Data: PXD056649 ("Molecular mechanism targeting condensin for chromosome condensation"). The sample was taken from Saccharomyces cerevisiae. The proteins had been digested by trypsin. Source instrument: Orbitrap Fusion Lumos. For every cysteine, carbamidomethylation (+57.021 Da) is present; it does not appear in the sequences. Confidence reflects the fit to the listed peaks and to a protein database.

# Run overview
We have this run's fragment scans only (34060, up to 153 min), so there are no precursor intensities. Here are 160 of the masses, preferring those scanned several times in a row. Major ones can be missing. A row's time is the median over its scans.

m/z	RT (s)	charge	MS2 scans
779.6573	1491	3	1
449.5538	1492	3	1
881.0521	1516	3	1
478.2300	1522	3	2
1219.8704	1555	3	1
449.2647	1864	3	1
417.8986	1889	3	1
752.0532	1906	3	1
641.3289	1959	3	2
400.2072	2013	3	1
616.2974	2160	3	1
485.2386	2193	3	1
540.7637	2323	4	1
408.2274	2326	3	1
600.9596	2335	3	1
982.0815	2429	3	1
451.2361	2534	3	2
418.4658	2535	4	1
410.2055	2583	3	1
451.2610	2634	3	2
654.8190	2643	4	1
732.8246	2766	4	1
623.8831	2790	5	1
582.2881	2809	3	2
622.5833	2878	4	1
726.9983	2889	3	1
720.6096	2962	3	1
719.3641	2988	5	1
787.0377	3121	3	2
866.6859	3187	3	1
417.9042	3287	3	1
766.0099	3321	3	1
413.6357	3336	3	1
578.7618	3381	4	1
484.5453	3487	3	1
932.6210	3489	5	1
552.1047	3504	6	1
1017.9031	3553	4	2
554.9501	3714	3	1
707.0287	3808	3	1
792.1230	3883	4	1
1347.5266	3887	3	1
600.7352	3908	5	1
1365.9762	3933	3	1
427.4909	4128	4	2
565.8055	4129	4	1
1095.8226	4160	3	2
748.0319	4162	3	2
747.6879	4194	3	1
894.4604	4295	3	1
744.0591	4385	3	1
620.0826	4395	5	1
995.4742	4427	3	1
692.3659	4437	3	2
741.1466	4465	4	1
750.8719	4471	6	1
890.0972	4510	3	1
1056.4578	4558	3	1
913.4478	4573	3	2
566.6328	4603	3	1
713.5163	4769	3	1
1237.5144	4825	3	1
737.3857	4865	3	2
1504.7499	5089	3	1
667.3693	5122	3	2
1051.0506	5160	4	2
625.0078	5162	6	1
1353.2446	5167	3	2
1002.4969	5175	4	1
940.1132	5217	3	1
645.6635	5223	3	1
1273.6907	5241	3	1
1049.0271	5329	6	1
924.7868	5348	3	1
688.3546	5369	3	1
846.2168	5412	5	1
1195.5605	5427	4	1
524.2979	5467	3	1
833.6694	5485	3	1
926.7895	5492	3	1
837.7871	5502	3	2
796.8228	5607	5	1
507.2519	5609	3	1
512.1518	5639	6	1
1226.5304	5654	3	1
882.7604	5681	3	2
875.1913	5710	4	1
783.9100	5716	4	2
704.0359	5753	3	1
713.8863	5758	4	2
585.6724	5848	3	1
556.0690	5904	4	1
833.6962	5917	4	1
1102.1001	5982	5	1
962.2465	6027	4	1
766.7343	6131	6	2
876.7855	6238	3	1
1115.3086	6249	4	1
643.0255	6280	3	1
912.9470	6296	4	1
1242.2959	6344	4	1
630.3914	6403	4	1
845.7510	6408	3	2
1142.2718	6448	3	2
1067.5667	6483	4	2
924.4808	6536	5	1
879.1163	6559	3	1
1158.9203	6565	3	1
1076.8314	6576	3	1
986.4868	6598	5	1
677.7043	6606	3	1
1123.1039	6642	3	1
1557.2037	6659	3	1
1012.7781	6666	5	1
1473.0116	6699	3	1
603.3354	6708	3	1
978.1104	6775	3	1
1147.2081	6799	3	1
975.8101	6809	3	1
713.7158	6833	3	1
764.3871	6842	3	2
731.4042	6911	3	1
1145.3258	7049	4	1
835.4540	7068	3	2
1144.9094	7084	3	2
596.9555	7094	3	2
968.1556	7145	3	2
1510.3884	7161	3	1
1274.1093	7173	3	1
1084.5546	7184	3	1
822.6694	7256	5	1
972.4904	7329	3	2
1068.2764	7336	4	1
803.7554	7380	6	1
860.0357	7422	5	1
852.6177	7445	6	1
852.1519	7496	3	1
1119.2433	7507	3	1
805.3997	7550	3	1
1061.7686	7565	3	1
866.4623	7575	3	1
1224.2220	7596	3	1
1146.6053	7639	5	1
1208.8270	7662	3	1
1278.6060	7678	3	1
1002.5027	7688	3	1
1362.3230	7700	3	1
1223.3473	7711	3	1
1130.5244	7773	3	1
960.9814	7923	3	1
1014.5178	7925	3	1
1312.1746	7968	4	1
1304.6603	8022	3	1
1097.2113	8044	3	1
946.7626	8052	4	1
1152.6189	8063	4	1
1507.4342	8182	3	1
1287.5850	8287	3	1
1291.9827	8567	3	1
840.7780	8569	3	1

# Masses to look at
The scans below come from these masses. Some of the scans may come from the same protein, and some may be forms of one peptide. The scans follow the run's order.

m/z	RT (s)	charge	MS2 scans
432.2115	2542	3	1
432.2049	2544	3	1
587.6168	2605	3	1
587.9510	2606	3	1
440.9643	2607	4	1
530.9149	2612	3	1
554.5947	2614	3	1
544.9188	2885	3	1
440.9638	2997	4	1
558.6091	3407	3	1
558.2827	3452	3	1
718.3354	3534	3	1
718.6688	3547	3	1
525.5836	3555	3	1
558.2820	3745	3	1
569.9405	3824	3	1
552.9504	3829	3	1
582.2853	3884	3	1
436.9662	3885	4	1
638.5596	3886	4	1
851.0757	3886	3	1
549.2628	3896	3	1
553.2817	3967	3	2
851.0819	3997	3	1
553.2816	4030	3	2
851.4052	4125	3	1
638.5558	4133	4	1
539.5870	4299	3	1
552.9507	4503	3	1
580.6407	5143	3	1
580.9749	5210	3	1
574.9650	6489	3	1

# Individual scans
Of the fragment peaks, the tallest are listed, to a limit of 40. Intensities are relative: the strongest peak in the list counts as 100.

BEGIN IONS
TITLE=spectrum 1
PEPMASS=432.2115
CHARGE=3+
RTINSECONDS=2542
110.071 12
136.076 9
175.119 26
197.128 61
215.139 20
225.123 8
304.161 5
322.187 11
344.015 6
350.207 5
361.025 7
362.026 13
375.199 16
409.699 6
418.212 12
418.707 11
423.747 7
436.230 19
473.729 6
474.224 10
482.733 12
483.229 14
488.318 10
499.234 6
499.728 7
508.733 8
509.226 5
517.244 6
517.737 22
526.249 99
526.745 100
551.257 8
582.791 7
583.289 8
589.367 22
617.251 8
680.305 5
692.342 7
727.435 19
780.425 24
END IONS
Leading candidate: ELSERENNFR picked at isotope +1
Probability: 99%
Protein: Structural maintenance of chromosomes protein 4 (SMC4, Q12267)
Peak assignments:
- 175.119: y1
- 215.139: a2
- 225.123: b2-H2O
- 322.187: y2
- 409.699: y6-NH3²⁺
- 418.212: y6²⁺
- 436.230: y3
- 473.729: y7-H2O²⁺
- 474.224: y7-NH3²⁺
- 482.733: y7²⁺
- 517.244: y8-H2O²⁺
- 517.737: y8-NH3²⁺
- 526.249: y8²⁺
- 551.257: b9-H2O²⁺
- 582.791: y9²⁺
- 583.289: y9²⁺ iso1

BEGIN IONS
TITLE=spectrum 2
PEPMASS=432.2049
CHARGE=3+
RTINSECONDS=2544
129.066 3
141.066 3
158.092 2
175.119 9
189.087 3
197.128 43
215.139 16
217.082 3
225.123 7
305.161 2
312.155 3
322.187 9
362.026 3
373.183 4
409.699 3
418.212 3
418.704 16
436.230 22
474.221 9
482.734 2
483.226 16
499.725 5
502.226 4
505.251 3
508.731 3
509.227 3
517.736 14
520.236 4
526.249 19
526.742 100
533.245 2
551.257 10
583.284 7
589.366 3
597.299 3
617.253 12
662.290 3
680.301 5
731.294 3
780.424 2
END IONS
Leading candidate: ELSEREN[Deamidated]NFR
Probability: 98%
Protein: Structural maintenance of chromosomes protein 4 (SMC4, Q12267)
Peak assignments:
- 158.092: y1-NH3
- 175.119: y1
- 189.087: internal SE-CO
- 215.139: a2
- 217.082: internal SE
- 225.123: b2-H2O
- 305.161: y2-NH3
- 312.155: b3-H2O
- 322.187: y2
- 373.183: internal SER
- 409.699: y6-H2O²⁺
- 418.704: y6²⁺
- 436.230: y3
- 474.221: y7-H2O²⁺
- 483.226: y7²⁺
- 502.226: internal SERE
- 517.736: y8-H2O²⁺
- 526.742: y8²⁺
- 533.245: y4-H2O
- 551.257: y4
- 583.284: y9²⁺
- 597.299: b5-H2O
- 662.290: y5-H2O
- 680.301: y5

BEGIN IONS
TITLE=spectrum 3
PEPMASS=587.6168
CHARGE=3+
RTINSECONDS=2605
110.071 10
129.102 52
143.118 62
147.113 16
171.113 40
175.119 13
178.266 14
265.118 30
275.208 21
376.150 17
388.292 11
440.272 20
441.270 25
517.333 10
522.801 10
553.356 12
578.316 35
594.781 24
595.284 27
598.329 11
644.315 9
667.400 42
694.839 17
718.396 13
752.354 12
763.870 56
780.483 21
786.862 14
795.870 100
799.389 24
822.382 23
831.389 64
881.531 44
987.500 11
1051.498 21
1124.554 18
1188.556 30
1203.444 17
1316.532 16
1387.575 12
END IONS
Leading candidate: VASDTVHEM[Oxidation]EEELKK
Probability: 99%
Protein: Structural maintenance of chromosomes protein 4 (SMC4, Q12267)
Peak assignments:
- 110.071: imm(H)
- 129.102: y1-H2O
- 143.118: a2
- 147.113: y1
- 171.113: b2
- 275.208: y2
- 388.292: y3
- 517.333: y4
- 594.781: y9²⁺
- 595.284: y9²⁺ iso1
- 644.315: y10²⁺
- 694.839: y11²⁺
- 752.354: y12²⁺
- 763.870: y13-CH4SO²⁺
- 786.862: y13-H2O²⁺
- 795.870: y13²⁺
- 799.389: y14-CH4SO²⁺
- 822.382: y14-H2O²⁺
- 831.389: y14²⁺
- 987.500: y8-CH4SO
- 1051.498: y8
- 1124.554: y9-CH4SO
- 1188.556: y9

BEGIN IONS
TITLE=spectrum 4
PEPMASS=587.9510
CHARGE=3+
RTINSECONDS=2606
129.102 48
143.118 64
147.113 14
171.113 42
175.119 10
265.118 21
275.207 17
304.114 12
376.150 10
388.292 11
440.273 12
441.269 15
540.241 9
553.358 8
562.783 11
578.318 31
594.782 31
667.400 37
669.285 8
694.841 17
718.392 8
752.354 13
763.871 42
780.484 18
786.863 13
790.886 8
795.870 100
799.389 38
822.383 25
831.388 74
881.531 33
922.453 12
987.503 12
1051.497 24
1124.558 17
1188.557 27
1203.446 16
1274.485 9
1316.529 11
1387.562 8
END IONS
Leading candidate: VASDTVHEM[Oxidation]EEELKK picked at isotope +1
Probability: 99%
Protein: Structural maintenance of chromosomes protein 4 (SMC4, Q12267)
Peak assignments:
- 129.102: y1-H2O
- 143.118: a2
- 147.113: y1
- 171.113: b2
- 275.207: y2
- 304.114: internal SDT
- 388.292: y3
- 562.783: y9-CH4SO²⁺
- 594.782: y9²⁺
- 694.841: y11²⁺
- 752.354: y12²⁺
- 763.871: y13-CH4SO²⁺
- 786.863: y13-H2O²⁺
- 795.870: y13²⁺
- 799.389: y14-CH4SO²⁺
- 822.383: y14-H2O²⁺
- 831.388: y14²⁺
- 922.453: y7
- 987.503: y8-CH4SO
- 1051.497: y8
- 1124.558: y9-CH4SO
- 1188.557: y9

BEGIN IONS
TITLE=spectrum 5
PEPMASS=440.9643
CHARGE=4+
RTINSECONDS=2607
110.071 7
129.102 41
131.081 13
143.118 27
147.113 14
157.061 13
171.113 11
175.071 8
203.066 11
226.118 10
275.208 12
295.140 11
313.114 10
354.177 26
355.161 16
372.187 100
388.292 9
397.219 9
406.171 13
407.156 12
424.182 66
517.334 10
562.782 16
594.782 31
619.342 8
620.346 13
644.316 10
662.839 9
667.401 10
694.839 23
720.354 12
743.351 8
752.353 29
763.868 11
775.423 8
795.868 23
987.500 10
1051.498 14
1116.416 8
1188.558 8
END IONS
Same neutral mass as scan 3, at another charge and at about the same time. Recurring here: scan 3's y4, y8, y9, y9²⁺, y10²⁺, y11²⁺, y12²⁺ and y13²⁺.
Leading candidate: VASDTVHEM[Oxidation]EEELKK
Probability: 99%
Protein: Structural maintenance of chromosomes protein 4 (SMC4, Q12267)
Peak assignments:
- 110.071: imm(H)
- 129.102: y1-H2O
- 143.118: a2
- 147.113: y1
- 171.113: b2
- 275.208: y2
- 355.161: b4-H2O
- 388.292: y3
- 517.334: y4
- 562.782: y9-CH4SO²⁺
- 594.782: y9²⁺
- 644.316: y10²⁺
- 662.839: y11-CH4SO²⁺
- 694.839: y11²⁺
- 720.354: y12-CH4SO²⁺
- 743.351: y12-H2O²⁺
- 752.353: y12²⁺
- 763.868: y13-CH4SO²⁺
- 775.423: y6
- 795.868: y13²⁺
- 987.500: y8-CH4SO
- 1051.498: y8
- 1188.558: y9

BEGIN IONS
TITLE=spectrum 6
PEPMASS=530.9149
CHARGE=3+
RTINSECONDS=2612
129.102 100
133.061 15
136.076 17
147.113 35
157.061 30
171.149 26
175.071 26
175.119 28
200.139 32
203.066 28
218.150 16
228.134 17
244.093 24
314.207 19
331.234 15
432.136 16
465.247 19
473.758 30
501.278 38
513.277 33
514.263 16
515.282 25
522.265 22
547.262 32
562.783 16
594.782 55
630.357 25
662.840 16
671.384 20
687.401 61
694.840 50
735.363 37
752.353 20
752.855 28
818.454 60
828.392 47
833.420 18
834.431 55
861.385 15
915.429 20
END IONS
Relative to scan 5, the neutral mass is about 170.11 Da lighter. The peaks in common include scan 5's y1, y9²⁺, y11²⁺ and y12²⁺.
Leading candidate: SDTVHEM[Oxidation]EEELKK
Probability: 75%
Protein: Structural maintenance of chromosomes protein 4 (SMC4, Q12267), if the peptide is right
Peak assignments:
- 129.102: y1-H2O
- 147.113: y1
- 175.071: a2
- 203.066: b2
- 562.783: y9-CH4SO²⁺
- 594.782: y9²⁺
- 662.840: y11-CH4SO²⁺
- 694.840: y11²⁺
- 752.353: y12²⁺
- 752.855: y12²⁺ iso1

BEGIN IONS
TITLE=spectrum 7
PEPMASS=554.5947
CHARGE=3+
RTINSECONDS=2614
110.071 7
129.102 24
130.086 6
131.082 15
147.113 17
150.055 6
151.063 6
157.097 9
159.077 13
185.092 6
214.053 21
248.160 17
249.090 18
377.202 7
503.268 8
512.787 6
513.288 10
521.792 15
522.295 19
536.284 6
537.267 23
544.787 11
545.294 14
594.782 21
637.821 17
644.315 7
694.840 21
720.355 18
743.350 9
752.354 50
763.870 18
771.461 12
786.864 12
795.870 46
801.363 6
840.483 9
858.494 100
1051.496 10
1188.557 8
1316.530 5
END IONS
Against scan 5, the neutral mass is about 99.07 Da lighter. Shared peaks include scan 5's y1, y8, y9, y9²⁺, y10²⁺, y11²⁺, y12²⁺ and y13²⁺.
Leading candidate: ASDTVHEM[Oxidation]EEELKK
Probability: 99%
Protein: Structural maintenance of chromosomes protein 4 (SMC4, Q12267)
Peak assignments:
- 110.071: imm(H)
- 129.102: y1-H2O
- 130.086: y1-NH3
- 131.082: a2
- 147.113: y1
- 159.077: b2
- 594.782: y9²⁺
- 644.315: y10²⁺
- 694.840: y11²⁺
- 720.355: y12-CH4SO²⁺
- 743.350: y12-H2O²⁺
- 752.354: y12²⁺
- 763.870: y13-CH4SO²⁺
- 786.864: y13-H2O²⁺
- 795.870: y13²⁺
- 1051.496: y8
- 1188.557: y9

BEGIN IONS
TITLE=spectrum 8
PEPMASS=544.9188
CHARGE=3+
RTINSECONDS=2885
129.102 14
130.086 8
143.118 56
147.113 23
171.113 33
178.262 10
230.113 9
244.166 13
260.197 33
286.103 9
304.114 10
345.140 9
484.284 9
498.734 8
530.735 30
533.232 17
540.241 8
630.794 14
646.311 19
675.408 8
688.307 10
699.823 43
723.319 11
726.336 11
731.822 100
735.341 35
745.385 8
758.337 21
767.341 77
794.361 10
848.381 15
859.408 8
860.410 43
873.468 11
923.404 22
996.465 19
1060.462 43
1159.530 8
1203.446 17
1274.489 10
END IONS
Against scan 5, this peptide measures about 128.09 Da lighter. Recurring here: that scan's b2 and y1. Moved by the same mass, divided by the ion's charge: scan 5's y3 to 260.197 (y2 here), y8 to 923.404 (y7 here), y9 to 1060.462 (y8 here), y9²⁺ to 530.735 (y8²⁺ here), y11²⁺ to 630.794 (y10²⁺ here).
Leading candidate: VASDTVHEM[Oxidation]EEELK
Probability: 99%
Protein: Structural maintenance of chromosomes protein 4 (SMC4, Q12267)
Peak assignments:
- 129.102: y1-H2O
- 130.086: y1-NH3
- 143.118: a2
- 147.113: y1
- 171.113: b2
- 260.197: y2
- 286.103: internal SDT-H2O
- 304.114: internal SDT
- 498.734: y8-CH4SO²⁺
- 530.735: y8²⁺
- 630.794: y10²⁺
- 688.307: y11²⁺
- 699.823: y12-CH4SO²⁺
- 731.822: y12²⁺
- 735.341: y13-CH4SO²⁺
- 758.337: y13-H2O²⁺
- 767.341: y13²⁺
- 794.361: y6
- 859.408: y7-CH4SO
- 923.404: y7
- 996.465: y8-CH4SO
- 1060.462: y8
- 1159.530: y9

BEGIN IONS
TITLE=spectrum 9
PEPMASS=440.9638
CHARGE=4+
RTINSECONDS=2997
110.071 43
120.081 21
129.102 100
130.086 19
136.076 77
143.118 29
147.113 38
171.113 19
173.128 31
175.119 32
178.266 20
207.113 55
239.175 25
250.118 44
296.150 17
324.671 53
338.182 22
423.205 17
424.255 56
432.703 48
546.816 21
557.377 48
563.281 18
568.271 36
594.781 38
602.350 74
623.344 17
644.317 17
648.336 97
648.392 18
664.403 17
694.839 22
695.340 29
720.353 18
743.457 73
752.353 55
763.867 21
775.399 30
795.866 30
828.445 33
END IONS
The same precursor as scan 5, but 6 min later. Recurring here: that scan's b2, y1, y9²⁺, y10²⁺, y11²⁺, y12²⁺ and y13²⁺.
Leading candidate: VASDTVHEM[Oxidation]EEELKK
Probability: 90%
Protein: Structural maintenance of chromosomes protein 4 (SMC4, Q12267)
Peak assignments:
- 110.071: imm(H)
- 129.102: y1-H2O
- 130.086: y1-NH3
- 143.118: a2
- 147.113: y1
- 171.113: b2
- 338.182: internal TVH
- 594.781: y9²⁺
- 644.317: y10²⁺
- 694.839: y11²⁺
- 695.340: y11²⁺ iso1
- 720.353: y12-CH4SO²⁺
- 752.353: y12²⁺
- 763.867: y13-CH4SO²⁺
- 795.866: y13²⁺

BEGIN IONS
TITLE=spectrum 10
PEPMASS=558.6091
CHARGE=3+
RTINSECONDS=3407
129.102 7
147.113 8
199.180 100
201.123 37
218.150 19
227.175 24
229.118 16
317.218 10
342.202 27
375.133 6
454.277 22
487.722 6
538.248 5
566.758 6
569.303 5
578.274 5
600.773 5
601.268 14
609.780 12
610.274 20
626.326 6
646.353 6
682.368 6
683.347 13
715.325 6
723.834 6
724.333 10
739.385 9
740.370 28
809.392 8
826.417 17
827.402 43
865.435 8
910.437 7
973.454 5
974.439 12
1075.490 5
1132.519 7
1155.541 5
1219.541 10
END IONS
Leading candidate: LIDISGTM[Oxidation]SGGGN[Deamidated]HVAK
Probability: 99%
Protein: Structural maintenance of chromosomes protein 4 (SMC4, Q12267)
Peak assignments:
- 129.102: y1-H2O
- 147.113: y1
- 199.180: a2
- 201.123: y2-NH3
- 218.150: y2
- 227.175: b2
- 229.118: internal ID
- 317.218: y3
- 342.202: b3
- 454.277: y4
- 487.722: y10²⁺
- 538.248: y11²⁺
- 566.758: y12²⁺
- 569.303: y5
- 578.274: y13-CH4SO²⁺
- 601.268: y13-H2O²⁺
- 610.274: y13²⁺
- 626.326: y6
- 683.347: y7
- 715.325: y15-H2O²⁺
- 724.333: y15²⁺
- 740.370: y8
- 809.392: y9-H2O
- 827.402: y9
- 910.437: y10-CH4SO
- 974.439: y10
- 1075.490: y11
- 1132.519: y12
- 1155.541: y13-CH4SO
- 1219.541: y13

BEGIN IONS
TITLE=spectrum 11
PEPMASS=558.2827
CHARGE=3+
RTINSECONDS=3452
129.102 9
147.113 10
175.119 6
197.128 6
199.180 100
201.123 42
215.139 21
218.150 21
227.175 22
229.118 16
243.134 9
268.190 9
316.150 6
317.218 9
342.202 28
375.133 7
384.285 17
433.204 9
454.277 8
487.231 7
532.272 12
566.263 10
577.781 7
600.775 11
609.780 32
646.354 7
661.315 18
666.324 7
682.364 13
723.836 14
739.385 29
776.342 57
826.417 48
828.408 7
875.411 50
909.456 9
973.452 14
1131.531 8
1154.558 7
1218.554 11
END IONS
Against scan 10, this peptide measures about 0.98 Da lighter. Recurring here: that scan's b2, b3, y1, y2, y3 and y4. Shifted by that mass, divided by the ion's charge: scan 10's y7 to 682.364, y8 to 739.385, y9 to 826.417, y10 to 973.452, y10²⁺ to 487.231.
Leading candidate: LIDISGTM[Oxidation]SGGGNHVAK
Probability: 99%
Protein: Structural maintenance of chromosomes protein 4 (SMC4, Q12267)
Peak assignments:
- 129.102: y1-H2O
- 147.113: y1
- 199.180: a2
- 201.123: y2-NH3
- 218.150: y2
- 227.175: b2
- 229.118: internal ID
- 316.150: internal DIS
- 317.218: y3
- 342.202: b3
- 454.277: y4
- 487.231: y10²⁺
- 566.263: y12²⁺
- 577.781: y13-CH4SO²⁺
- 600.775: y13-H2O²⁺
- 609.780: y13²⁺
- 666.324: y14²⁺
- 682.364: y7
- 723.836: y15²⁺
- 739.385: y8
- 826.417: y9
- 909.456: y10-CH4SO
- 973.452: y10
- 1131.531: y12
- 1154.558: y13-CH4SO
- 1218.554: y13

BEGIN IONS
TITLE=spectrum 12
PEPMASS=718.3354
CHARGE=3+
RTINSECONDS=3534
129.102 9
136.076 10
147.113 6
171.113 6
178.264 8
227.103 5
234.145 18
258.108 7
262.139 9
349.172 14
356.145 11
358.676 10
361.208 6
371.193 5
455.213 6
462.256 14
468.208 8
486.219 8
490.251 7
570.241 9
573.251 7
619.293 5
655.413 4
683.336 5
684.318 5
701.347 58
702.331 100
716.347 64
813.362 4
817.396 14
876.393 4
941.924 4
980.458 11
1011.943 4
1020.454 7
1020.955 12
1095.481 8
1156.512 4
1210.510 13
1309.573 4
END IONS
Leading candidate: LGTNQSDKVDDYTPEEVDK
Probability: 99%
Protein: Structural maintenance of chromosomes protein 4 (SMC4, Q12267)
Peak assignments:
- 129.102: y1-H2O
- 136.076: imm(Y)
- 147.113: y1
- 171.113: b2
- 262.139: y2
- 356.145: internal PEE
- 358.676: y6²⁺
- 361.208: y3
- 455.213: internal PEEV
- 490.251: y4
- 570.241: internal PEEVD
- 619.293: y5
- 716.347: y6
- 817.396: y7
- 980.458: y8
- 1011.943: y18-NH3²⁺
- 1020.454: y18²⁺
- 1020.955: y18²⁺ iso1
- 1095.481: y9
- 1156.512: b11-NH3
- 1210.510: y10
- 1309.573: y11

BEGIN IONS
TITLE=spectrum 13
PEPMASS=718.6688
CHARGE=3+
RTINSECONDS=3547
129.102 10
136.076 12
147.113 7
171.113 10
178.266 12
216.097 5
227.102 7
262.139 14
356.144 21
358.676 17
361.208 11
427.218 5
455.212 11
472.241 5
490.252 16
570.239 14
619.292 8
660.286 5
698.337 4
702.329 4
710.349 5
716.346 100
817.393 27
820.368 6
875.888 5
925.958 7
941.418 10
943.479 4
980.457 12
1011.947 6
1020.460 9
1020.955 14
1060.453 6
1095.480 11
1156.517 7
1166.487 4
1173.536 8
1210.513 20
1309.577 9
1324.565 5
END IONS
Leading candidate: LGTNQSDKVDDYTPEEVDK picked at isotope +1
Probability: 99%
Protein: Structural maintenance of chromosomes protein 4 (SMC4, Q12267)
Peak assignments:
- 129.102: y1-H2O
- 136.076: imm(Y)
- 147.113: y1
- 171.113: b2
- 216.097: internal TN
- 227.102: internal PE
- 262.139: y2
- 356.144: internal PEE
- 358.676: y6²⁺
- 361.208: y3
- 455.212: internal PEEV
- 472.241: b9²⁺
- 490.252: y4
- 570.239: internal PEEVD
- 619.292: y5
- 660.286: b12-NH3²⁺
- 698.337: y6-H2O
- 716.346: y6
- 817.393: y7
- 820.368: y14²⁺
- 875.888: y15-NH3²⁺
- 941.418: y16²⁺
- 943.479: b9
- 980.457: y8
- 1011.947: y18-NH3²⁺
- 1020.460: y18²⁺
- 1020.955: y18²⁺ iso1
- 1095.480: y9
- 1156.517: b11-NH3
- 1173.536: b11
- 1210.513: y10
- 1309.577: y11

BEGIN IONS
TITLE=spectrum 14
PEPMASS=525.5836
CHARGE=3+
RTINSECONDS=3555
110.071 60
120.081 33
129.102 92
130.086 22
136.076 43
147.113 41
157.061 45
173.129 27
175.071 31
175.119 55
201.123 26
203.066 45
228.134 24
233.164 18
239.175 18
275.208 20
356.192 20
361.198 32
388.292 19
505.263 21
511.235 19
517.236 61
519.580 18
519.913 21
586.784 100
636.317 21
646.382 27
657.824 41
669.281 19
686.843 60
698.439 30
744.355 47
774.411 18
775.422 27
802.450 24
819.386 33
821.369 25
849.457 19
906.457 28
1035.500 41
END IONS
Against scan 5, the neutral mass is about 186.10 Da lighter. The peaks in common include scan 5's y1, y2, y3 and y6.
Leading candidate: SDTVHEMEEELKK
Probability: 99%
Protein: Structural maintenance of chromosomes protein 4 (SMC4, Q12267)
Peak assignments:
- 110.071: imm(H)
- 129.102: y1-H2O
- 130.086: y1-NH3
- 147.113: y1
- 173.129: internal TV-CO
- 175.071: a2
- 201.123: internal TV
- 203.066: b2
- 275.208: y2
- 388.292: y3
- 519.580: p-H2O³⁺
- 519.913: p-NH3³⁺
- 586.784: y9²⁺
- 636.317: y10²⁺
- 646.382: y5
- 669.281: b6
- 686.843: y11²⁺
- 744.355: y12²⁺
- 775.422: y6
- 906.457: y7
- 1035.500: y8

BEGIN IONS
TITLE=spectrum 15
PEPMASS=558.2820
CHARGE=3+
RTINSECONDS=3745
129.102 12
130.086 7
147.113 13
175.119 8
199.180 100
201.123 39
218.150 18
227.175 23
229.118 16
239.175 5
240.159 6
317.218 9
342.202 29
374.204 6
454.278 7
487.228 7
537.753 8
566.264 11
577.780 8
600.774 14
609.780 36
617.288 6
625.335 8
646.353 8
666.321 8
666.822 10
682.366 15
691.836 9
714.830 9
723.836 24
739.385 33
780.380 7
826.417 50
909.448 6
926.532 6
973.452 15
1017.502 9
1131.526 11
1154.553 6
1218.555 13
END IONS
The same precursor as scan 11, but 5 min later. Shared peaks include scan 11's y10, y10²⁺, y12, y12²⁺, y13, y13²⁺, y14²⁺ and y15²⁺.
Leading candidate: LIDISGTM[Oxidation]SGGGNHVAK
Probability: 99%
Protein: Structural maintenance of chromosomes protein 4 (SMC4, Q12267)
Peak assignments:
- 129.102: y1-H2O
- 130.086: y1-NH3
- 147.113: y1
- 199.180: a2
- 201.123: y2-NH3
- 218.150: y2
- 227.175: b2
- 229.118: internal ID
- 317.218: y3
- 342.202: b3
- 454.278: y4
- 487.228: y10²⁺
- 537.753: y11²⁺
- 566.264: y12²⁺
- 577.780: y13-CH4SO²⁺
- 600.774: y13-H2O²⁺
- 609.780: y13²⁺
- 625.335: y6
- 666.321: y14²⁺
- 666.822: y14²⁺ iso1
- 682.366: y7
- 691.836: y15-CH4SO²⁺
- 714.830: y15-H2O²⁺
- 723.836: y15²⁺
- 739.385: y8
- 780.380: y16²⁺
- 826.417: y9
- 909.448: y10-CH4SO
- 973.452: y10
- 1131.526: y12
- 1154.553: y13-CH4SO
- 1218.555: y13

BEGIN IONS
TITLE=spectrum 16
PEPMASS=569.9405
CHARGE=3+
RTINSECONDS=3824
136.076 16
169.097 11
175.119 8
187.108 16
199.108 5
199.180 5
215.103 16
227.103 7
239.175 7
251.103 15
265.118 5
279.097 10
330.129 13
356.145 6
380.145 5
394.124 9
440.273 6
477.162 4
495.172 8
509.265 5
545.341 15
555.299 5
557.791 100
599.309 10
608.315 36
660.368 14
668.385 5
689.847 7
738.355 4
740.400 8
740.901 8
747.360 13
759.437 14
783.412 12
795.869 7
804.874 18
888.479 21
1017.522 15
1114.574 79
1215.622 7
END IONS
Leading candidate: VDDYTPEEVDKIER
Probability: 99%
Protein: Structural maintenance of chromosomes protein 4 (SMC4, Q12267)
Peak assignments:
- 136.076: imm(Y)
- 175.119: y1
- 187.108: a2
- 199.108: internal TP
- 215.103: b2
- 227.103: internal PE
- 251.103: internal DY-CO
- 265.118: internal YT
- 279.097: internal DY
- 330.129: b3
- 356.145: internal PEE
- 380.145: internal DYT
- 394.124: internal DDY
- 495.172: internal DDYT
- 509.265: y8²⁺
- 545.341: y4
- 557.791: y9²⁺
- 599.309: y10-H2O²⁺
- 608.315: y10²⁺
- 660.368: y5
- 689.847: y11²⁺
- 738.355: y12-H2O²⁺
- 747.360: y12²⁺
- 759.437: y6
- 795.869: y13-H2O²⁺
- 804.874: y13²⁺
- 888.479: y7
- 1017.522: y8
- 1114.574: y9
- 1215.622: y10

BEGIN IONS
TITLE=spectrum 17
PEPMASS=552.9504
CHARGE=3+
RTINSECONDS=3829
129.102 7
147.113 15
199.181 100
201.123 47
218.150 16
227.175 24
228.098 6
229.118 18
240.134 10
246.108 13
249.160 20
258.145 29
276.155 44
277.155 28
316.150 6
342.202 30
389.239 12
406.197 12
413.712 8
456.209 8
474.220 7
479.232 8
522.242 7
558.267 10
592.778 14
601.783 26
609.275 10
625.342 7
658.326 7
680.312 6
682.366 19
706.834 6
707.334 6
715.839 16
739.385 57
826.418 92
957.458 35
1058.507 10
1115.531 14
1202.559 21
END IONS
Compared with scan 15, the neutral mass is about 15.99 Da lighter. Shared peaks include scan 15's b2, b3, y1, y2, y6, y7, y8 and y9. Moved by the same mass, divided by the ion's charge: that scan's y10 to 957.458, y10²⁺ to 479.232, y12 to 1115.531, y12²⁺ to 558.267, y13 to 1202.559.
Leading candidate: LIDISGTMSGGGNHVAK
Probability: 99%
Protein: Structural maintenance of chromosomes protein 4 (SMC4, Q12267)
Peak assignments:
- 129.102: y1-H2O
- 147.113: y1
- 199.181: a2
- 201.123: y2-NH3
- 218.150: y2
- 227.175: b2
- 228.098: internal SGT-H2O
- 229.118: internal ID
- 240.134: internal ISG-H2O
- 246.108: internal SGT
- 258.145: internal ISG
- 316.150: internal DIS
- 342.202: b3
- 413.712: y9²⁺
- 479.232: y10²⁺
- 558.267: y12²⁺
- 592.778: y13-H2O²⁺
- 601.783: y13²⁺
- 625.342: y6
- 658.326: y14²⁺
- 682.366: y7
- 706.834: y15-H2O²⁺
- 707.334: y15-H2O²⁺ iso1
- 715.839: y15²⁺
- 739.385: y8
- 826.418: y9
- 957.458: y10
- 1058.507: y11
- 1115.531: y12
- 1202.559: y13

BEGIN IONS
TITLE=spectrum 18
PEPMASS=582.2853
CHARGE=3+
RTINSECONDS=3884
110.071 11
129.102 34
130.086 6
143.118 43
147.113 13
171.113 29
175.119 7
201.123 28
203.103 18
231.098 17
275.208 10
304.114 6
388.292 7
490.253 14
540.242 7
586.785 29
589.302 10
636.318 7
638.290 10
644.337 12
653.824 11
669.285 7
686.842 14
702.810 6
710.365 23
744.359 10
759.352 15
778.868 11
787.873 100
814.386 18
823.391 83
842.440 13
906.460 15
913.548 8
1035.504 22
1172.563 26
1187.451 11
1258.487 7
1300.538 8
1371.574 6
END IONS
Against scan 9, this peptide measures about 15.99 Da lighter. Shared peaks include that scan's b2 and y1. Moved by the same mass, divided by the ion's charge: that scan's y9²⁺ to 586.785, y10²⁺ to 636.318, y11²⁺ to 686.842, y12²⁺ to 744.359, y13²⁺ to 787.873.
Leading candidate: VASDTVHEMEEELKK
Probability: 99%
Protein: Structural maintenance of chromosomes protein 4 (SMC4, Q12267)
Peak assignments:
- 110.071: imm(H)
- 129.102: y1-H2O
- 130.086: y1-NH3
- 143.118: a2
- 147.113: y1
- 171.113: b2
- 201.123: internal TV
- 275.208: y2
- 304.114: internal SDT
- 388.292: y3
- 586.785: y9²⁺
- 636.318: y10²⁺
- 686.842: y11²⁺
- 744.359: y12²⁺
- 778.868: y13-H2O²⁺
- 787.873: y13²⁺
- 814.386: y14-H2O²⁺
- 823.391: y14²⁺
- 906.460: y7
- 1035.504: y8
- 1172.563: y9

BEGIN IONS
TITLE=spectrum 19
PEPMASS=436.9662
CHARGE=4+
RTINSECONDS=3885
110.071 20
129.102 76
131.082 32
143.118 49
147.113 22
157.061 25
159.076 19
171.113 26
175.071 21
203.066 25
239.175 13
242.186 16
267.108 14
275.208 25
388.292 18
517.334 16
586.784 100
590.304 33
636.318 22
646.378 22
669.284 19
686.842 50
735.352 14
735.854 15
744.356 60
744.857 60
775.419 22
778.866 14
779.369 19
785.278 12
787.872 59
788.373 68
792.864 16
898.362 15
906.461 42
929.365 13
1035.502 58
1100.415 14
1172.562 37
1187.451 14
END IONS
The same neutral mass as scan 18, in a different charge state and at about the same time. Recurring here: that scan's y7, y8, y9, y9²⁺, y10²⁺, y11²⁺, y12²⁺ and y13²⁺.
Leading candidate: VASDTVHEMEEELKK
Probability: 99%
Protein: Structural maintenance of chromosomes protein 4 (SMC4, Q12267)
Peak assignments:
- 110.071: imm(H)
- 129.102: y1-H2O
- 131.082: internal AS-CO
- 143.118: a2
- 147.113: y1
- 159.076: internal AS
- 171.113: b2
- 175.071: internal SD-CO
- 203.066: internal SD
- 242.186: internal LK
- 267.108: internal HE
- 275.208: y2
- 388.292: y3
- 517.334: y4
- 586.784: y9²⁺
- 636.318: y10²⁺
- 646.378: y5
- 686.842: y11²⁺
- 735.352: y12-H2O²⁺
- 735.854: y12-H2O²⁺ iso1
- 744.356: y12²⁺
- 744.857: y12²⁺ iso1
- 775.419: y6
- 778.866: y13-H2O²⁺
- 779.369: y13-H2O²⁺ iso1
- 787.872: y13²⁺
- 788.373: y13²⁺ iso1
- 906.461: y7
- 1035.502: y8
- 1172.562: y9

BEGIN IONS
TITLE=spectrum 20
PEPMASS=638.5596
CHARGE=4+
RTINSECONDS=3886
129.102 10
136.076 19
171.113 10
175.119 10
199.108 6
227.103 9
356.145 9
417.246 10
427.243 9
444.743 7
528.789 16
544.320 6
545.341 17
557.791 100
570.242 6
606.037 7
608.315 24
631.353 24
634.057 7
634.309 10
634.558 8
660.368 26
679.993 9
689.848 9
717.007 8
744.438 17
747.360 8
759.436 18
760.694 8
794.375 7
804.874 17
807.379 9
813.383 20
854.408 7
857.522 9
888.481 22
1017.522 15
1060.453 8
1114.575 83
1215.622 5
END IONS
Against scan 12, this peptide measures about 398.22 Da heavier. Shared peaks include that scan's b2. Shifted by that mass: scan 12's y1 to 545.341 (y4 here), y2 to 660.368 (y5 here), y3 to 759.436 (y6 here), y4 to 888.481 (y7 here), y5 to 1017.522 (y8 here).
Leading candidate: LGTNQSDKVDDYTPEEVDKIER
Probability: 99%
Protein: Structural maintenance of chromosomes protein 4 (SMC4, Q12267)
Peak assignments:
- 136.076: imm(Y)
- 171.113: b2
- 175.119: y1
- 199.108: internal TP
- 227.103: internal PE
- 356.145: internal PEE
- 417.246: y3
- 444.743: y7²⁺
- 545.341: y4
- 557.791: y9²⁺
- 570.242: internal PEEVD
- 608.315: y10²⁺
- 634.057: p-H2O⁴⁺
- 634.309: p-NH3⁴⁺
- 634.558: p-NH3⁴⁺ iso1
- 660.368: y5
- 679.993: y17³⁺
- 689.848: y11²⁺
- 747.360: y12²⁺
- 759.436: y6
- 760.694: y19³⁺
- 794.375: y20³⁺
- 804.874: y13²⁺
- 813.383: y21³⁺
- 854.408: y14²⁺
- 888.481: y7
- 1017.522: y8
- 1114.575: y9
- 1215.622: y10

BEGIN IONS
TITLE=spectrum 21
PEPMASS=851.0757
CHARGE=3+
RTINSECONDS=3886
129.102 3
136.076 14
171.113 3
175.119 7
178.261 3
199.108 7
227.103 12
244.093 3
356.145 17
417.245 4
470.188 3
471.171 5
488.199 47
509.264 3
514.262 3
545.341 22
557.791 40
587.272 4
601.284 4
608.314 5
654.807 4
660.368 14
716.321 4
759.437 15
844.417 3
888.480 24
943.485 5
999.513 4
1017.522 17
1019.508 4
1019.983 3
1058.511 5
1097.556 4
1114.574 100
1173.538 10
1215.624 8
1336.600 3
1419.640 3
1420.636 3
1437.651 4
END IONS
Same neutral mass as scan 20, in a different charge state and at about the same time. Recurring here: that scan's y5, y6, y7, y8, y9, y9²⁺, y10 and y10²⁺.
Leading candidate: LGTNQSDKVDDYTPEEVDKIER
Probability: 99%
Protein: Structural maintenance of chromosomes protein 4 (SMC4, Q12267)
Peak assignments:
- 136.076: imm(Y)
- 171.113: b2
- 175.119: y1
- 199.108: internal TP
- 227.103: internal PE
- 356.145: internal PEE
- 417.245: y3
- 509.264: y8²⁺
- 514.262: b5
- 545.341: y4
- 557.791: y9²⁺
- 587.272: b11²⁺
- 608.314: y10²⁺
- 660.368: y5
- 716.321: b7
- 759.437: y6
- 844.417: b8
- 888.480: y7
- 943.485: b9
- 999.513: y8-H2O
- 1017.522: y8
- 1058.511: b10
- 1097.556: y9-NH3
- 1114.574: y9
- 1173.538: b11
- 1215.624: y10
- 1336.600: b12
- 1419.640: b13-H2O
- 1420.636: b13-H2O iso1
- 1437.651: b13

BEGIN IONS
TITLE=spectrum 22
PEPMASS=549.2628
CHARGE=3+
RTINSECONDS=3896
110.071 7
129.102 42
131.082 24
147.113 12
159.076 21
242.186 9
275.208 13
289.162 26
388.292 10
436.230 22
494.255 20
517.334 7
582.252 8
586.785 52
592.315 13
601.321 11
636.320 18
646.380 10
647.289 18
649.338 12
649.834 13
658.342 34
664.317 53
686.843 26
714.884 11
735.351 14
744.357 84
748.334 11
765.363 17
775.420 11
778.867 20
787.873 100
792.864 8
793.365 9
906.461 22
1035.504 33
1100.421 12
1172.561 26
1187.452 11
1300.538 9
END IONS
Against scan 7, this peptide measures about 16.00 Da lighter. The peaks in common include that scan's b2 and y1. Moved by the same mass, divided by the ion's charge: scan 7's y8 to 1035.504, y9 to 1172.561, y9²⁺ to 586.785, y10²⁺ to 636.320, y11²⁺ to 686.843.
Leading candidate: ASDTVHEMEEELKK
Probability: 99%
Protein: Structural maintenance of chromosomes protein 4 (SMC4, Q12267)
Peak assignments:
- 110.071: imm(H)
- 129.102: y1-H2O
- 131.082: a2
- 147.113: y1
- 159.076: b2
- 242.186: internal LK
- 275.208: y2
- 388.292: y3
- 517.334: y4
- 586.785: y9²⁺
- 636.320: y10²⁺
- 646.380: y5
- 686.843: y11²⁺
- 735.351: y12-H2O²⁺
- 744.357: y12²⁺
- 775.420: y6
- 778.867: y13-H2O²⁺
- 787.873: y13²⁺
- 906.461: y7
- 1035.504: y8
- 1172.561: y9

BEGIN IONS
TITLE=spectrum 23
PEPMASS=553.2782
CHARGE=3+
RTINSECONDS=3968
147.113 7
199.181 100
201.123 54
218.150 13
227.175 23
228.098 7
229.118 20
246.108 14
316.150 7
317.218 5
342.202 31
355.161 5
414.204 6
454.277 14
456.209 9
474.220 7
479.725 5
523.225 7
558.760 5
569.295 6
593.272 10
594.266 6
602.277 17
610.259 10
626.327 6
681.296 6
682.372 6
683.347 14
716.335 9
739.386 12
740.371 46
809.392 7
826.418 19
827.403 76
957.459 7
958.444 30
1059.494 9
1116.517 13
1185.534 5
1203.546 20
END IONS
Against scan 17, this peptide measures about 0.98 Da heavier. Shared peaks include scan 17's b2, b3, y1 and y2. Moved by the same mass, divided by the ion's charge: scan 17's y6 to 626.327, y7 to 683.347, y8 to 740.371, y9 to 827.403, y9²⁺ to 414.204.
Leading candidate: LIDISGTMSGGGN[Deamidated]HVAK
Probability: 98%
Protein: Structural maintenance of chromosomes protein 4 (SMC4, Q12267)
Peak assignments:
- 147.113: y1
- 199.181: a2
- 201.123: y2-NH3
- 218.150: y2
- 227.175: b2
- 228.098: internal SGT-H2O
- 229.118: internal ID
- 246.108: internal SGT
- 316.150: internal DIS
- 317.218: y3
- 342.202: b3
- 414.204: y9²⁺
- 454.277: y4
- 479.725: y10²⁺
- 558.760: y12²⁺
- 593.272: y13-H2O²⁺
- 602.277: y13²⁺
- 626.327: y6
- 682.372: b7-H2O
- 683.347: y7
- 716.335: y15²⁺
- 740.371: y8
- 809.392: y9-H2O
- 827.403: y9
- 958.444: y10
- 1059.494: y11
- 1116.517: y12
- 1185.534: y13-H2O
- 1203.546: y13

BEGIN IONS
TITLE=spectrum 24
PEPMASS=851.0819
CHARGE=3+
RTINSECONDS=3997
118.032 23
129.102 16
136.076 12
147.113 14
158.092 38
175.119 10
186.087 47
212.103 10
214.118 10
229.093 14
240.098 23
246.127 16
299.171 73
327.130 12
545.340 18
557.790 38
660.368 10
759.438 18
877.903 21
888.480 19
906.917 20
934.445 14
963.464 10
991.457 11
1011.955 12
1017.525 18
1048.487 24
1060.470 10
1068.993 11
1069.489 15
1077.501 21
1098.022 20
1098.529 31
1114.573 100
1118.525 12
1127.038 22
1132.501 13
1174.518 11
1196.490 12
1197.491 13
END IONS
Same neutral mass as scan 20, in a different charge state, but 2 min later. Shared peaks include scan 20's y1, y4, y5, y6, y7, y8, y9 and y9²⁺.
Leading candidate: LGTNQSDKVDDYTPEEVDKIER
Probability: 90%
Protein: Structural maintenance of chromosomes protein 4 (SMC4, Q12267)
Peak assignments:
- 136.076: imm(Y)
- 158.092: y1-NH3
- 175.119: y1
- 545.340: y4
- 557.790: y9²⁺
- 660.368: y5
- 759.438: y6
- 888.480: y7
- 1017.525: y8
- 1114.573: y9

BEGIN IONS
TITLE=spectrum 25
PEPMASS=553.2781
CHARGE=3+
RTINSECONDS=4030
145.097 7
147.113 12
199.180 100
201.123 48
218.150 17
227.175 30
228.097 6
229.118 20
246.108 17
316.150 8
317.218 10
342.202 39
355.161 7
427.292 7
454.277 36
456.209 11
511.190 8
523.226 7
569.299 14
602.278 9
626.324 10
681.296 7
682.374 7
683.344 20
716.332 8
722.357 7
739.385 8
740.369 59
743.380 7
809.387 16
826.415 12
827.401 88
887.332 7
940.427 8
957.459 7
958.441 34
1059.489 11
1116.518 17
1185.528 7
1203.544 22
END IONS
The same precursor as scan 23. Shared peaks include that scan's y8, y9, y10, y11, y12, y13, y13²⁺ and y15²⁺.
Leading candidate: LIDISGTMSGGGN[Deamidated]HVAK
Probability: 98%
Protein: Structural maintenance of chromosomes protein 4 (SMC4, Q12267)
Peak assignments:
- 147.113: y1
- 199.180: a2
- 201.123: y2-NH3
- 218.150: y2
- 227.175: b2
- 228.097: internal SGT-H2O
- 229.118: internal ID
- 246.108: internal SGT
- 316.150: internal DIS
- 317.218: y3
- 342.202: b3
- 454.277: y4
- 569.299: y5
- 602.278: y13²⁺
- 626.324: y6
- 682.374: b7-H2O
- 683.344: y7
- 716.332: y15²⁺
- 740.369: y8
- 809.387: y9-H2O
- 827.401: y9
- 940.427: y10-H2O
- 958.441: y10
- 1059.489: y11
- 1116.518: y12
- 1185.528: y13-H2O
- 1203.544: y13

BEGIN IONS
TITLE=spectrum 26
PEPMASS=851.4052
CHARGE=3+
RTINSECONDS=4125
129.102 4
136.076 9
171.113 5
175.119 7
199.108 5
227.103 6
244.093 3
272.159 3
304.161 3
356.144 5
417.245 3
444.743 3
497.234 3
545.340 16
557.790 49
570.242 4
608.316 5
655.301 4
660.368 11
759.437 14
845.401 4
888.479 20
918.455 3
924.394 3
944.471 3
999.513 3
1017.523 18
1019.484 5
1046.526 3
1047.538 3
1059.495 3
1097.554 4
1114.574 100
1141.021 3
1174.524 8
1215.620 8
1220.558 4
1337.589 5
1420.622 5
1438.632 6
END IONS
Against scan 24, the neutral mass is about 0.97 Da heavier. Shared peaks include that scan's y1, y4, y5, y6, y7, y8, y9 and y9²⁺.
Leading candidate: LGTN[Deamidated]QSDKVDDYTPEEVDKIER
Probability: 55%
Other possibilities: LGTNQ[Deamidated]SDKVDDYTPEEVDKIER [45%]
The fragments leave the site open.
Protein: Structural maintenance of chromosomes protein 4 (SMC4, Q12267)
Peak assignments (best match):
- 136.076: imm(Y)
- 171.113: b2
- 175.119: y1
- 199.108: internal TP
- 227.103: internal PE
- 244.093: internal N[Deamidated]Q
- 272.159: b3
- 304.161: y2
- 356.144: internal PEE
- 417.245: y3
- 444.743: y7²⁺
- 497.234: b5-H2O
- 545.340: y4
- 557.790: y9²⁺
- 570.242: internal PEEVD
- 608.316: y10²⁺
- 660.368: y5
- 759.437: y6
- 845.401: b8
- 888.479: y7
- 918.455: y15²⁺
- 944.471: b9
- 999.513: y8-H2O
- 1017.523: y8
- 1019.484: y17²⁺
- 1059.495: b10
- 1097.554: y9-NH3
- 1114.574: y9
- 1141.021: y19²⁺
- 1174.524: b11
- 1215.620: y10
- 1337.589: b12
- 1420.622: b13-H2O
- 1438.632: b13

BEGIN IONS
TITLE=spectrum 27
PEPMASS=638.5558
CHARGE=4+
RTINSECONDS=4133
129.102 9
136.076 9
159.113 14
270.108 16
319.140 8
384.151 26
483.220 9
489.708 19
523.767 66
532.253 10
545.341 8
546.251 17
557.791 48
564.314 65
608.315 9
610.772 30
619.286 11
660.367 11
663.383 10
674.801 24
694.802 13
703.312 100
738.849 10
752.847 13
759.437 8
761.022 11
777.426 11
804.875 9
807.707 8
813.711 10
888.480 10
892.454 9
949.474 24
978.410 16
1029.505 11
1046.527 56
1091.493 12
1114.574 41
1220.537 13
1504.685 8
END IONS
Same neutral mass as scan 21, in a different charge state, but 4 min later. Recurring here: that scan's y4, y5, y6, y7, y9, y9²⁺ and y10²⁺.
Leading candidate: LGTNQSDKVDDYTPEEVDKIER
Probability: 90%
Protein: Structural maintenance of chromosomes protein 4 (SMC4, Q12267)
Peak assignments:
- 136.076: imm(Y)
- 545.341: y4
- 557.791: y9²⁺
- 608.315: y10²⁺
- 660.367: y5
- 738.849: y12-NH3²⁺
- 759.437: y6
- 804.875: y13²⁺
- 888.480: y7
- 1114.574: y9

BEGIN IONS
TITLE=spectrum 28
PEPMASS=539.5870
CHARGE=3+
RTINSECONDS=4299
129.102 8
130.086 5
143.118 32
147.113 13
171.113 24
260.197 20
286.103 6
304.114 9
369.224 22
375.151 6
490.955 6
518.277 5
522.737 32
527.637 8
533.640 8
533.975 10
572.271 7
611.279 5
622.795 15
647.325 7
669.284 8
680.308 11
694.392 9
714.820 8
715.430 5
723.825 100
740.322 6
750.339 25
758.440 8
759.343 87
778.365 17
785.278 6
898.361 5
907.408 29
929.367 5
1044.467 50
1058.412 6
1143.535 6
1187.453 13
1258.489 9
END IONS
Compared with scan 8, the neutral mass is about 16.00 Da lighter. Recurring here: scan 8's b2, y1 and y2. Moved by the same mass, divided by the ion's charge: that scan's y6 to 778.365, y7 to 907.408, y8 to 1044.467, y8²⁺ to 522.737, y9 to 1143.535.
Leading candidate: VASDTVHEMEEELK
Probability: 99%
Protein: Structural maintenance of chromosomes protein 4 (SMC4, Q12267)
Peak assignments:
- 129.102: y1-H2O
- 130.086: y1-NH3
- 143.118: a2
- 147.113: y1
- 171.113: b2
- 260.197: y2
- 286.103: internal SDT-H2O
- 304.114: internal SDT
- 375.151: internal ASDT
- 518.277: y4
- 522.737: y8²⁺
- 572.271: y9²⁺
- 622.795: y10²⁺
- 647.325: y5
- 680.308: y11²⁺
- 714.820: y12-H2O²⁺
- 723.825: y12²⁺
- 750.339: y13-H2O²⁺
- 759.343: y13²⁺
- 778.365: y6
- 907.408: y7
- 1044.467: y8
- 1143.535: y9

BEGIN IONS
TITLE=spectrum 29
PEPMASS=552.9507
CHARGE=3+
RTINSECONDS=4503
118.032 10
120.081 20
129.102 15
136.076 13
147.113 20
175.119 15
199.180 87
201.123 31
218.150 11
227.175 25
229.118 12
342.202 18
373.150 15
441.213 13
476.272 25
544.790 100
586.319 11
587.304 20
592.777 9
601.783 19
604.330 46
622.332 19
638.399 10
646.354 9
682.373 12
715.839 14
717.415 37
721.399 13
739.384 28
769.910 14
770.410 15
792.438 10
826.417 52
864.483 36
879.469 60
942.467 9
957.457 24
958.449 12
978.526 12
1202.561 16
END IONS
Same precursor as scan 17, but 11 min later. The peaks in common include that scan's y1, y2, y8, y9, y10, y13, y13²⁺ and y15²⁺.
Leading candidate: LIDISGTMSGGGNHVAK
Probability: 99%
Protein: Structural maintenance of chromosomes protein 4 (SMC4, Q12267)
Peak assignments:
- 129.102: y1-H2O
- 147.113: y1
- 199.180: a2
- 201.123: y2-NH3
- 218.150: y2
- 227.175: b2
- 342.202: b3
- 592.777: y13-H2O²⁺
- 601.783: y13²⁺
- 715.839: y15²⁺
- 739.384: y8
- 826.417: y9
- 957.457: y10
- 1202.561: y13

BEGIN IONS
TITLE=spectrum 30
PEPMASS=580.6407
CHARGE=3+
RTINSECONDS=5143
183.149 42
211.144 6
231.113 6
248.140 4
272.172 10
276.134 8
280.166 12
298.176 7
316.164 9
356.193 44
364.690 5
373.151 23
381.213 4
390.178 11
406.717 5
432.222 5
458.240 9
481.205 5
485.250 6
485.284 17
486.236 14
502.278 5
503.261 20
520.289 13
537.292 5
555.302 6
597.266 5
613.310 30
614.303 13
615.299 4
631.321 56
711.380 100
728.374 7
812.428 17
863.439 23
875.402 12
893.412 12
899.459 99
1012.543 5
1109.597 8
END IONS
Leading candidate: QFNLQPISTPENVPR
Probability: 99%
Protein: Structural maintenance of chromosomes protein 4 (SMC4, Q12267)
Peak assignments:
- 183.149: internal PI-CO
- 211.144: internal PI
- 248.140: a2
- 272.172: y2
- 276.134: b2
- 280.166: internal PIS-H2O
- 298.176: internal PIS
- 356.193: y6²⁺
- 373.151: b3-NH3
- 390.178: b3
- 406.717: y7²⁺
- 485.250: b4-H2O
- 485.284: y4
- 486.236: b4-NH3
- 503.261: b4
- 555.302: y10²⁺
- 613.310: b5-H2O
- 631.321: b5
- 711.380: y6
- 728.374: b6
- 812.428: y7
- 899.459: y8
- 1012.543: y9
- 1109.597: y10

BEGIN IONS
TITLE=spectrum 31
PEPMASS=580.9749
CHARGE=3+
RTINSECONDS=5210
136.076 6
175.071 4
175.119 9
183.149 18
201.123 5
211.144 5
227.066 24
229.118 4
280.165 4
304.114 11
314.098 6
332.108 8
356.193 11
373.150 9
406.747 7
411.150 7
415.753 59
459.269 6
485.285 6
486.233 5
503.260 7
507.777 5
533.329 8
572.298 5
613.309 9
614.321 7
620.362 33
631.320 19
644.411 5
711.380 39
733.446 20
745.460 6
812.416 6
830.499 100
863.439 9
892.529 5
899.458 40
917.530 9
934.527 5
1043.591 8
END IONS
Leading candidate: QFNLQPISTPENVPR picked at isotope +1
Probability: 99%
Protein: Structural maintenance of chromosomes protein 4 (SMC4, Q12267)
Peak assignments:
- 175.119: y1
- 356.193: y6²⁺
- 373.150: b3-NH3
- 485.285: y4
- 486.233: b4-NH3
- 503.260: b4
- 613.309: b5-H2O
- 614.321: y5
- 631.320: b5
- 711.380: y6
- 812.416: y7
- 899.458: y8

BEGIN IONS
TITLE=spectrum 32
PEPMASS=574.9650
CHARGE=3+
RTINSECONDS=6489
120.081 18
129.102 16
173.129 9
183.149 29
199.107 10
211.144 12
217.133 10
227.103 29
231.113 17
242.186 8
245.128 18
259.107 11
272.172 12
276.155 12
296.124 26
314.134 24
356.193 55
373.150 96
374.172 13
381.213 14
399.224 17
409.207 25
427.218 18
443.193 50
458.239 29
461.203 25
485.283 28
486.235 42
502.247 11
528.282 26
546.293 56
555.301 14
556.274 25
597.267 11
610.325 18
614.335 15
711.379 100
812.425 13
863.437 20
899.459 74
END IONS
Compared with scan 30, this peptide measures about 17.03 Da lighter. Recurring here: scan 30's y2, y4, y6, y6²⁺, y7, y8 and y10²⁺. Moved by the same mass: that scan's b2 to 259.107, b3 to 373.150, b4 to 486.235.
Leading candidate: [Gln->pyro-Glu]-QFNLQPISTPENVPR
Probability: 99%
Protein: Structural maintenance of chromosomes protein 4 (SMC4, Q12267)
Peak assignments:
- 120.081: imm(F)
- 183.149: internal PI-CO
- 199.107: internal TP
- 211.144: internal PI
- 227.103: internal PE
- 231.113: a2
- 259.107: b2
- 272.172: y2
- 356.193: y6²⁺
- 373.150: b3
- 399.224: internal PIST
- 458.239: a4
- 485.283: y4
- 486.235: b4
- 546.293: y10-H2O²⁺
- 555.301: y10²⁺
- 597.267: b5-NH3
- 610.325: y11-H2O²⁺
- 711.379: y6
- 812.425: y7
- 899.459: y8

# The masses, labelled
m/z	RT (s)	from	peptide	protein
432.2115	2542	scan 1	ELSERENNFR picked at isotope +1	SMC4
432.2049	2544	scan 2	ELSEREN[Deamidated]NFR	SMC4
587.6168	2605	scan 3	VASDTVHEM[Oxidation]EEELKK	SMC4
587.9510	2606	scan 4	VASDTVHEM[Oxidation]EEELKK picked at isotope +1	SMC4
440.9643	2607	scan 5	VASDTVHEM[Oxidation]EEELKK	SMC4
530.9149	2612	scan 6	SDTVHEM[Oxidation]EEELKK (uncertain)	SMC4, if the peptide is right
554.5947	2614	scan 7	ASDTVHEM[Oxidation]EEELKK	SMC4
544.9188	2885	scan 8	VASDTVHEM[Oxidation]EEELK	SMC4
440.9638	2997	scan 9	VASDTVHEM[Oxidation]EEELKK	SMC4
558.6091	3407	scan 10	LIDISGTM[Oxidation]SGGGN[Deamidated]HVAK	SMC4
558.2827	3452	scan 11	LIDISGTM[Oxidation]SGGGNHVAK	SMC4
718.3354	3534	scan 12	LGTNQSDKVDDYTPEEVDK	SMC4
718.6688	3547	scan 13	LGTNQSDKVDDYTPEEVDK picked at isotope +1	SMC4
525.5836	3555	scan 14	SDTVHEMEEELKK	SMC4
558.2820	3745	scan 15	LIDISGTM[Oxidation]SGGGNHVAK	SMC4
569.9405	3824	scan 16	VDDYTPEEVDKIER	SMC4
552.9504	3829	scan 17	LIDISGTMSGGGNHVAK	SMC4
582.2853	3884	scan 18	VASDTVHEMEEELKK	SMC4
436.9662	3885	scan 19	VASDTVHEMEEELKK	SMC4
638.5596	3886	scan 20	LGTNQSDKVDDYTPEEVDKIER	SMC4
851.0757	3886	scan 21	LGTNQSDKVDDYTPEEVDKIER	SMC4
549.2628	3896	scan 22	ASDTVHEMEEELKK	SMC4
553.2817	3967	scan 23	LIDISGTMSGGGN[Deamidated]HVAK	SMC4
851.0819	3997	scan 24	LGTNQSDKVDDYTPEEVDKIER	SMC4
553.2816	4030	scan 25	LIDISGTMSGGGN[Deamidated]HVAK	SMC4
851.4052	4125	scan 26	LGTN[Deamidated]QSDKVDDYTPEEVDKIER (site uncertain)	SMC4
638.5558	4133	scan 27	LGTNQSDKVDDYTPEEVDKIER	SMC4
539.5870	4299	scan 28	VASDTVHEMEEELK	SMC4
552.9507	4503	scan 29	LIDISGTMSGGGNHVAK	SMC4
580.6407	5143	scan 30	QFNLQPISTPENVPR	SMC4
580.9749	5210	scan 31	QFNLQPISTPENVPR picked at isotope +1	SMC4
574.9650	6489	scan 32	[Gln->pyro-Glu]-QFNLQPISTPENVPR	SMC4

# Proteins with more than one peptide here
- Scans 1, 2, 3, 4, 5, 7, 8, 9, 10, 11, 12, 13, 14, 15, 16, 17, 18, 19, 20, 21, 22, 23, 24, 25, 26, 27, 28, 29, 30, 31 and 32: 10 peptides of Structural maintenance of chromosomes protein 4 (SMC4, Q12267). These scans cover residues 749-763, 814-830 and 835-881 of its 1418 residues. Scan 6 may belong here too.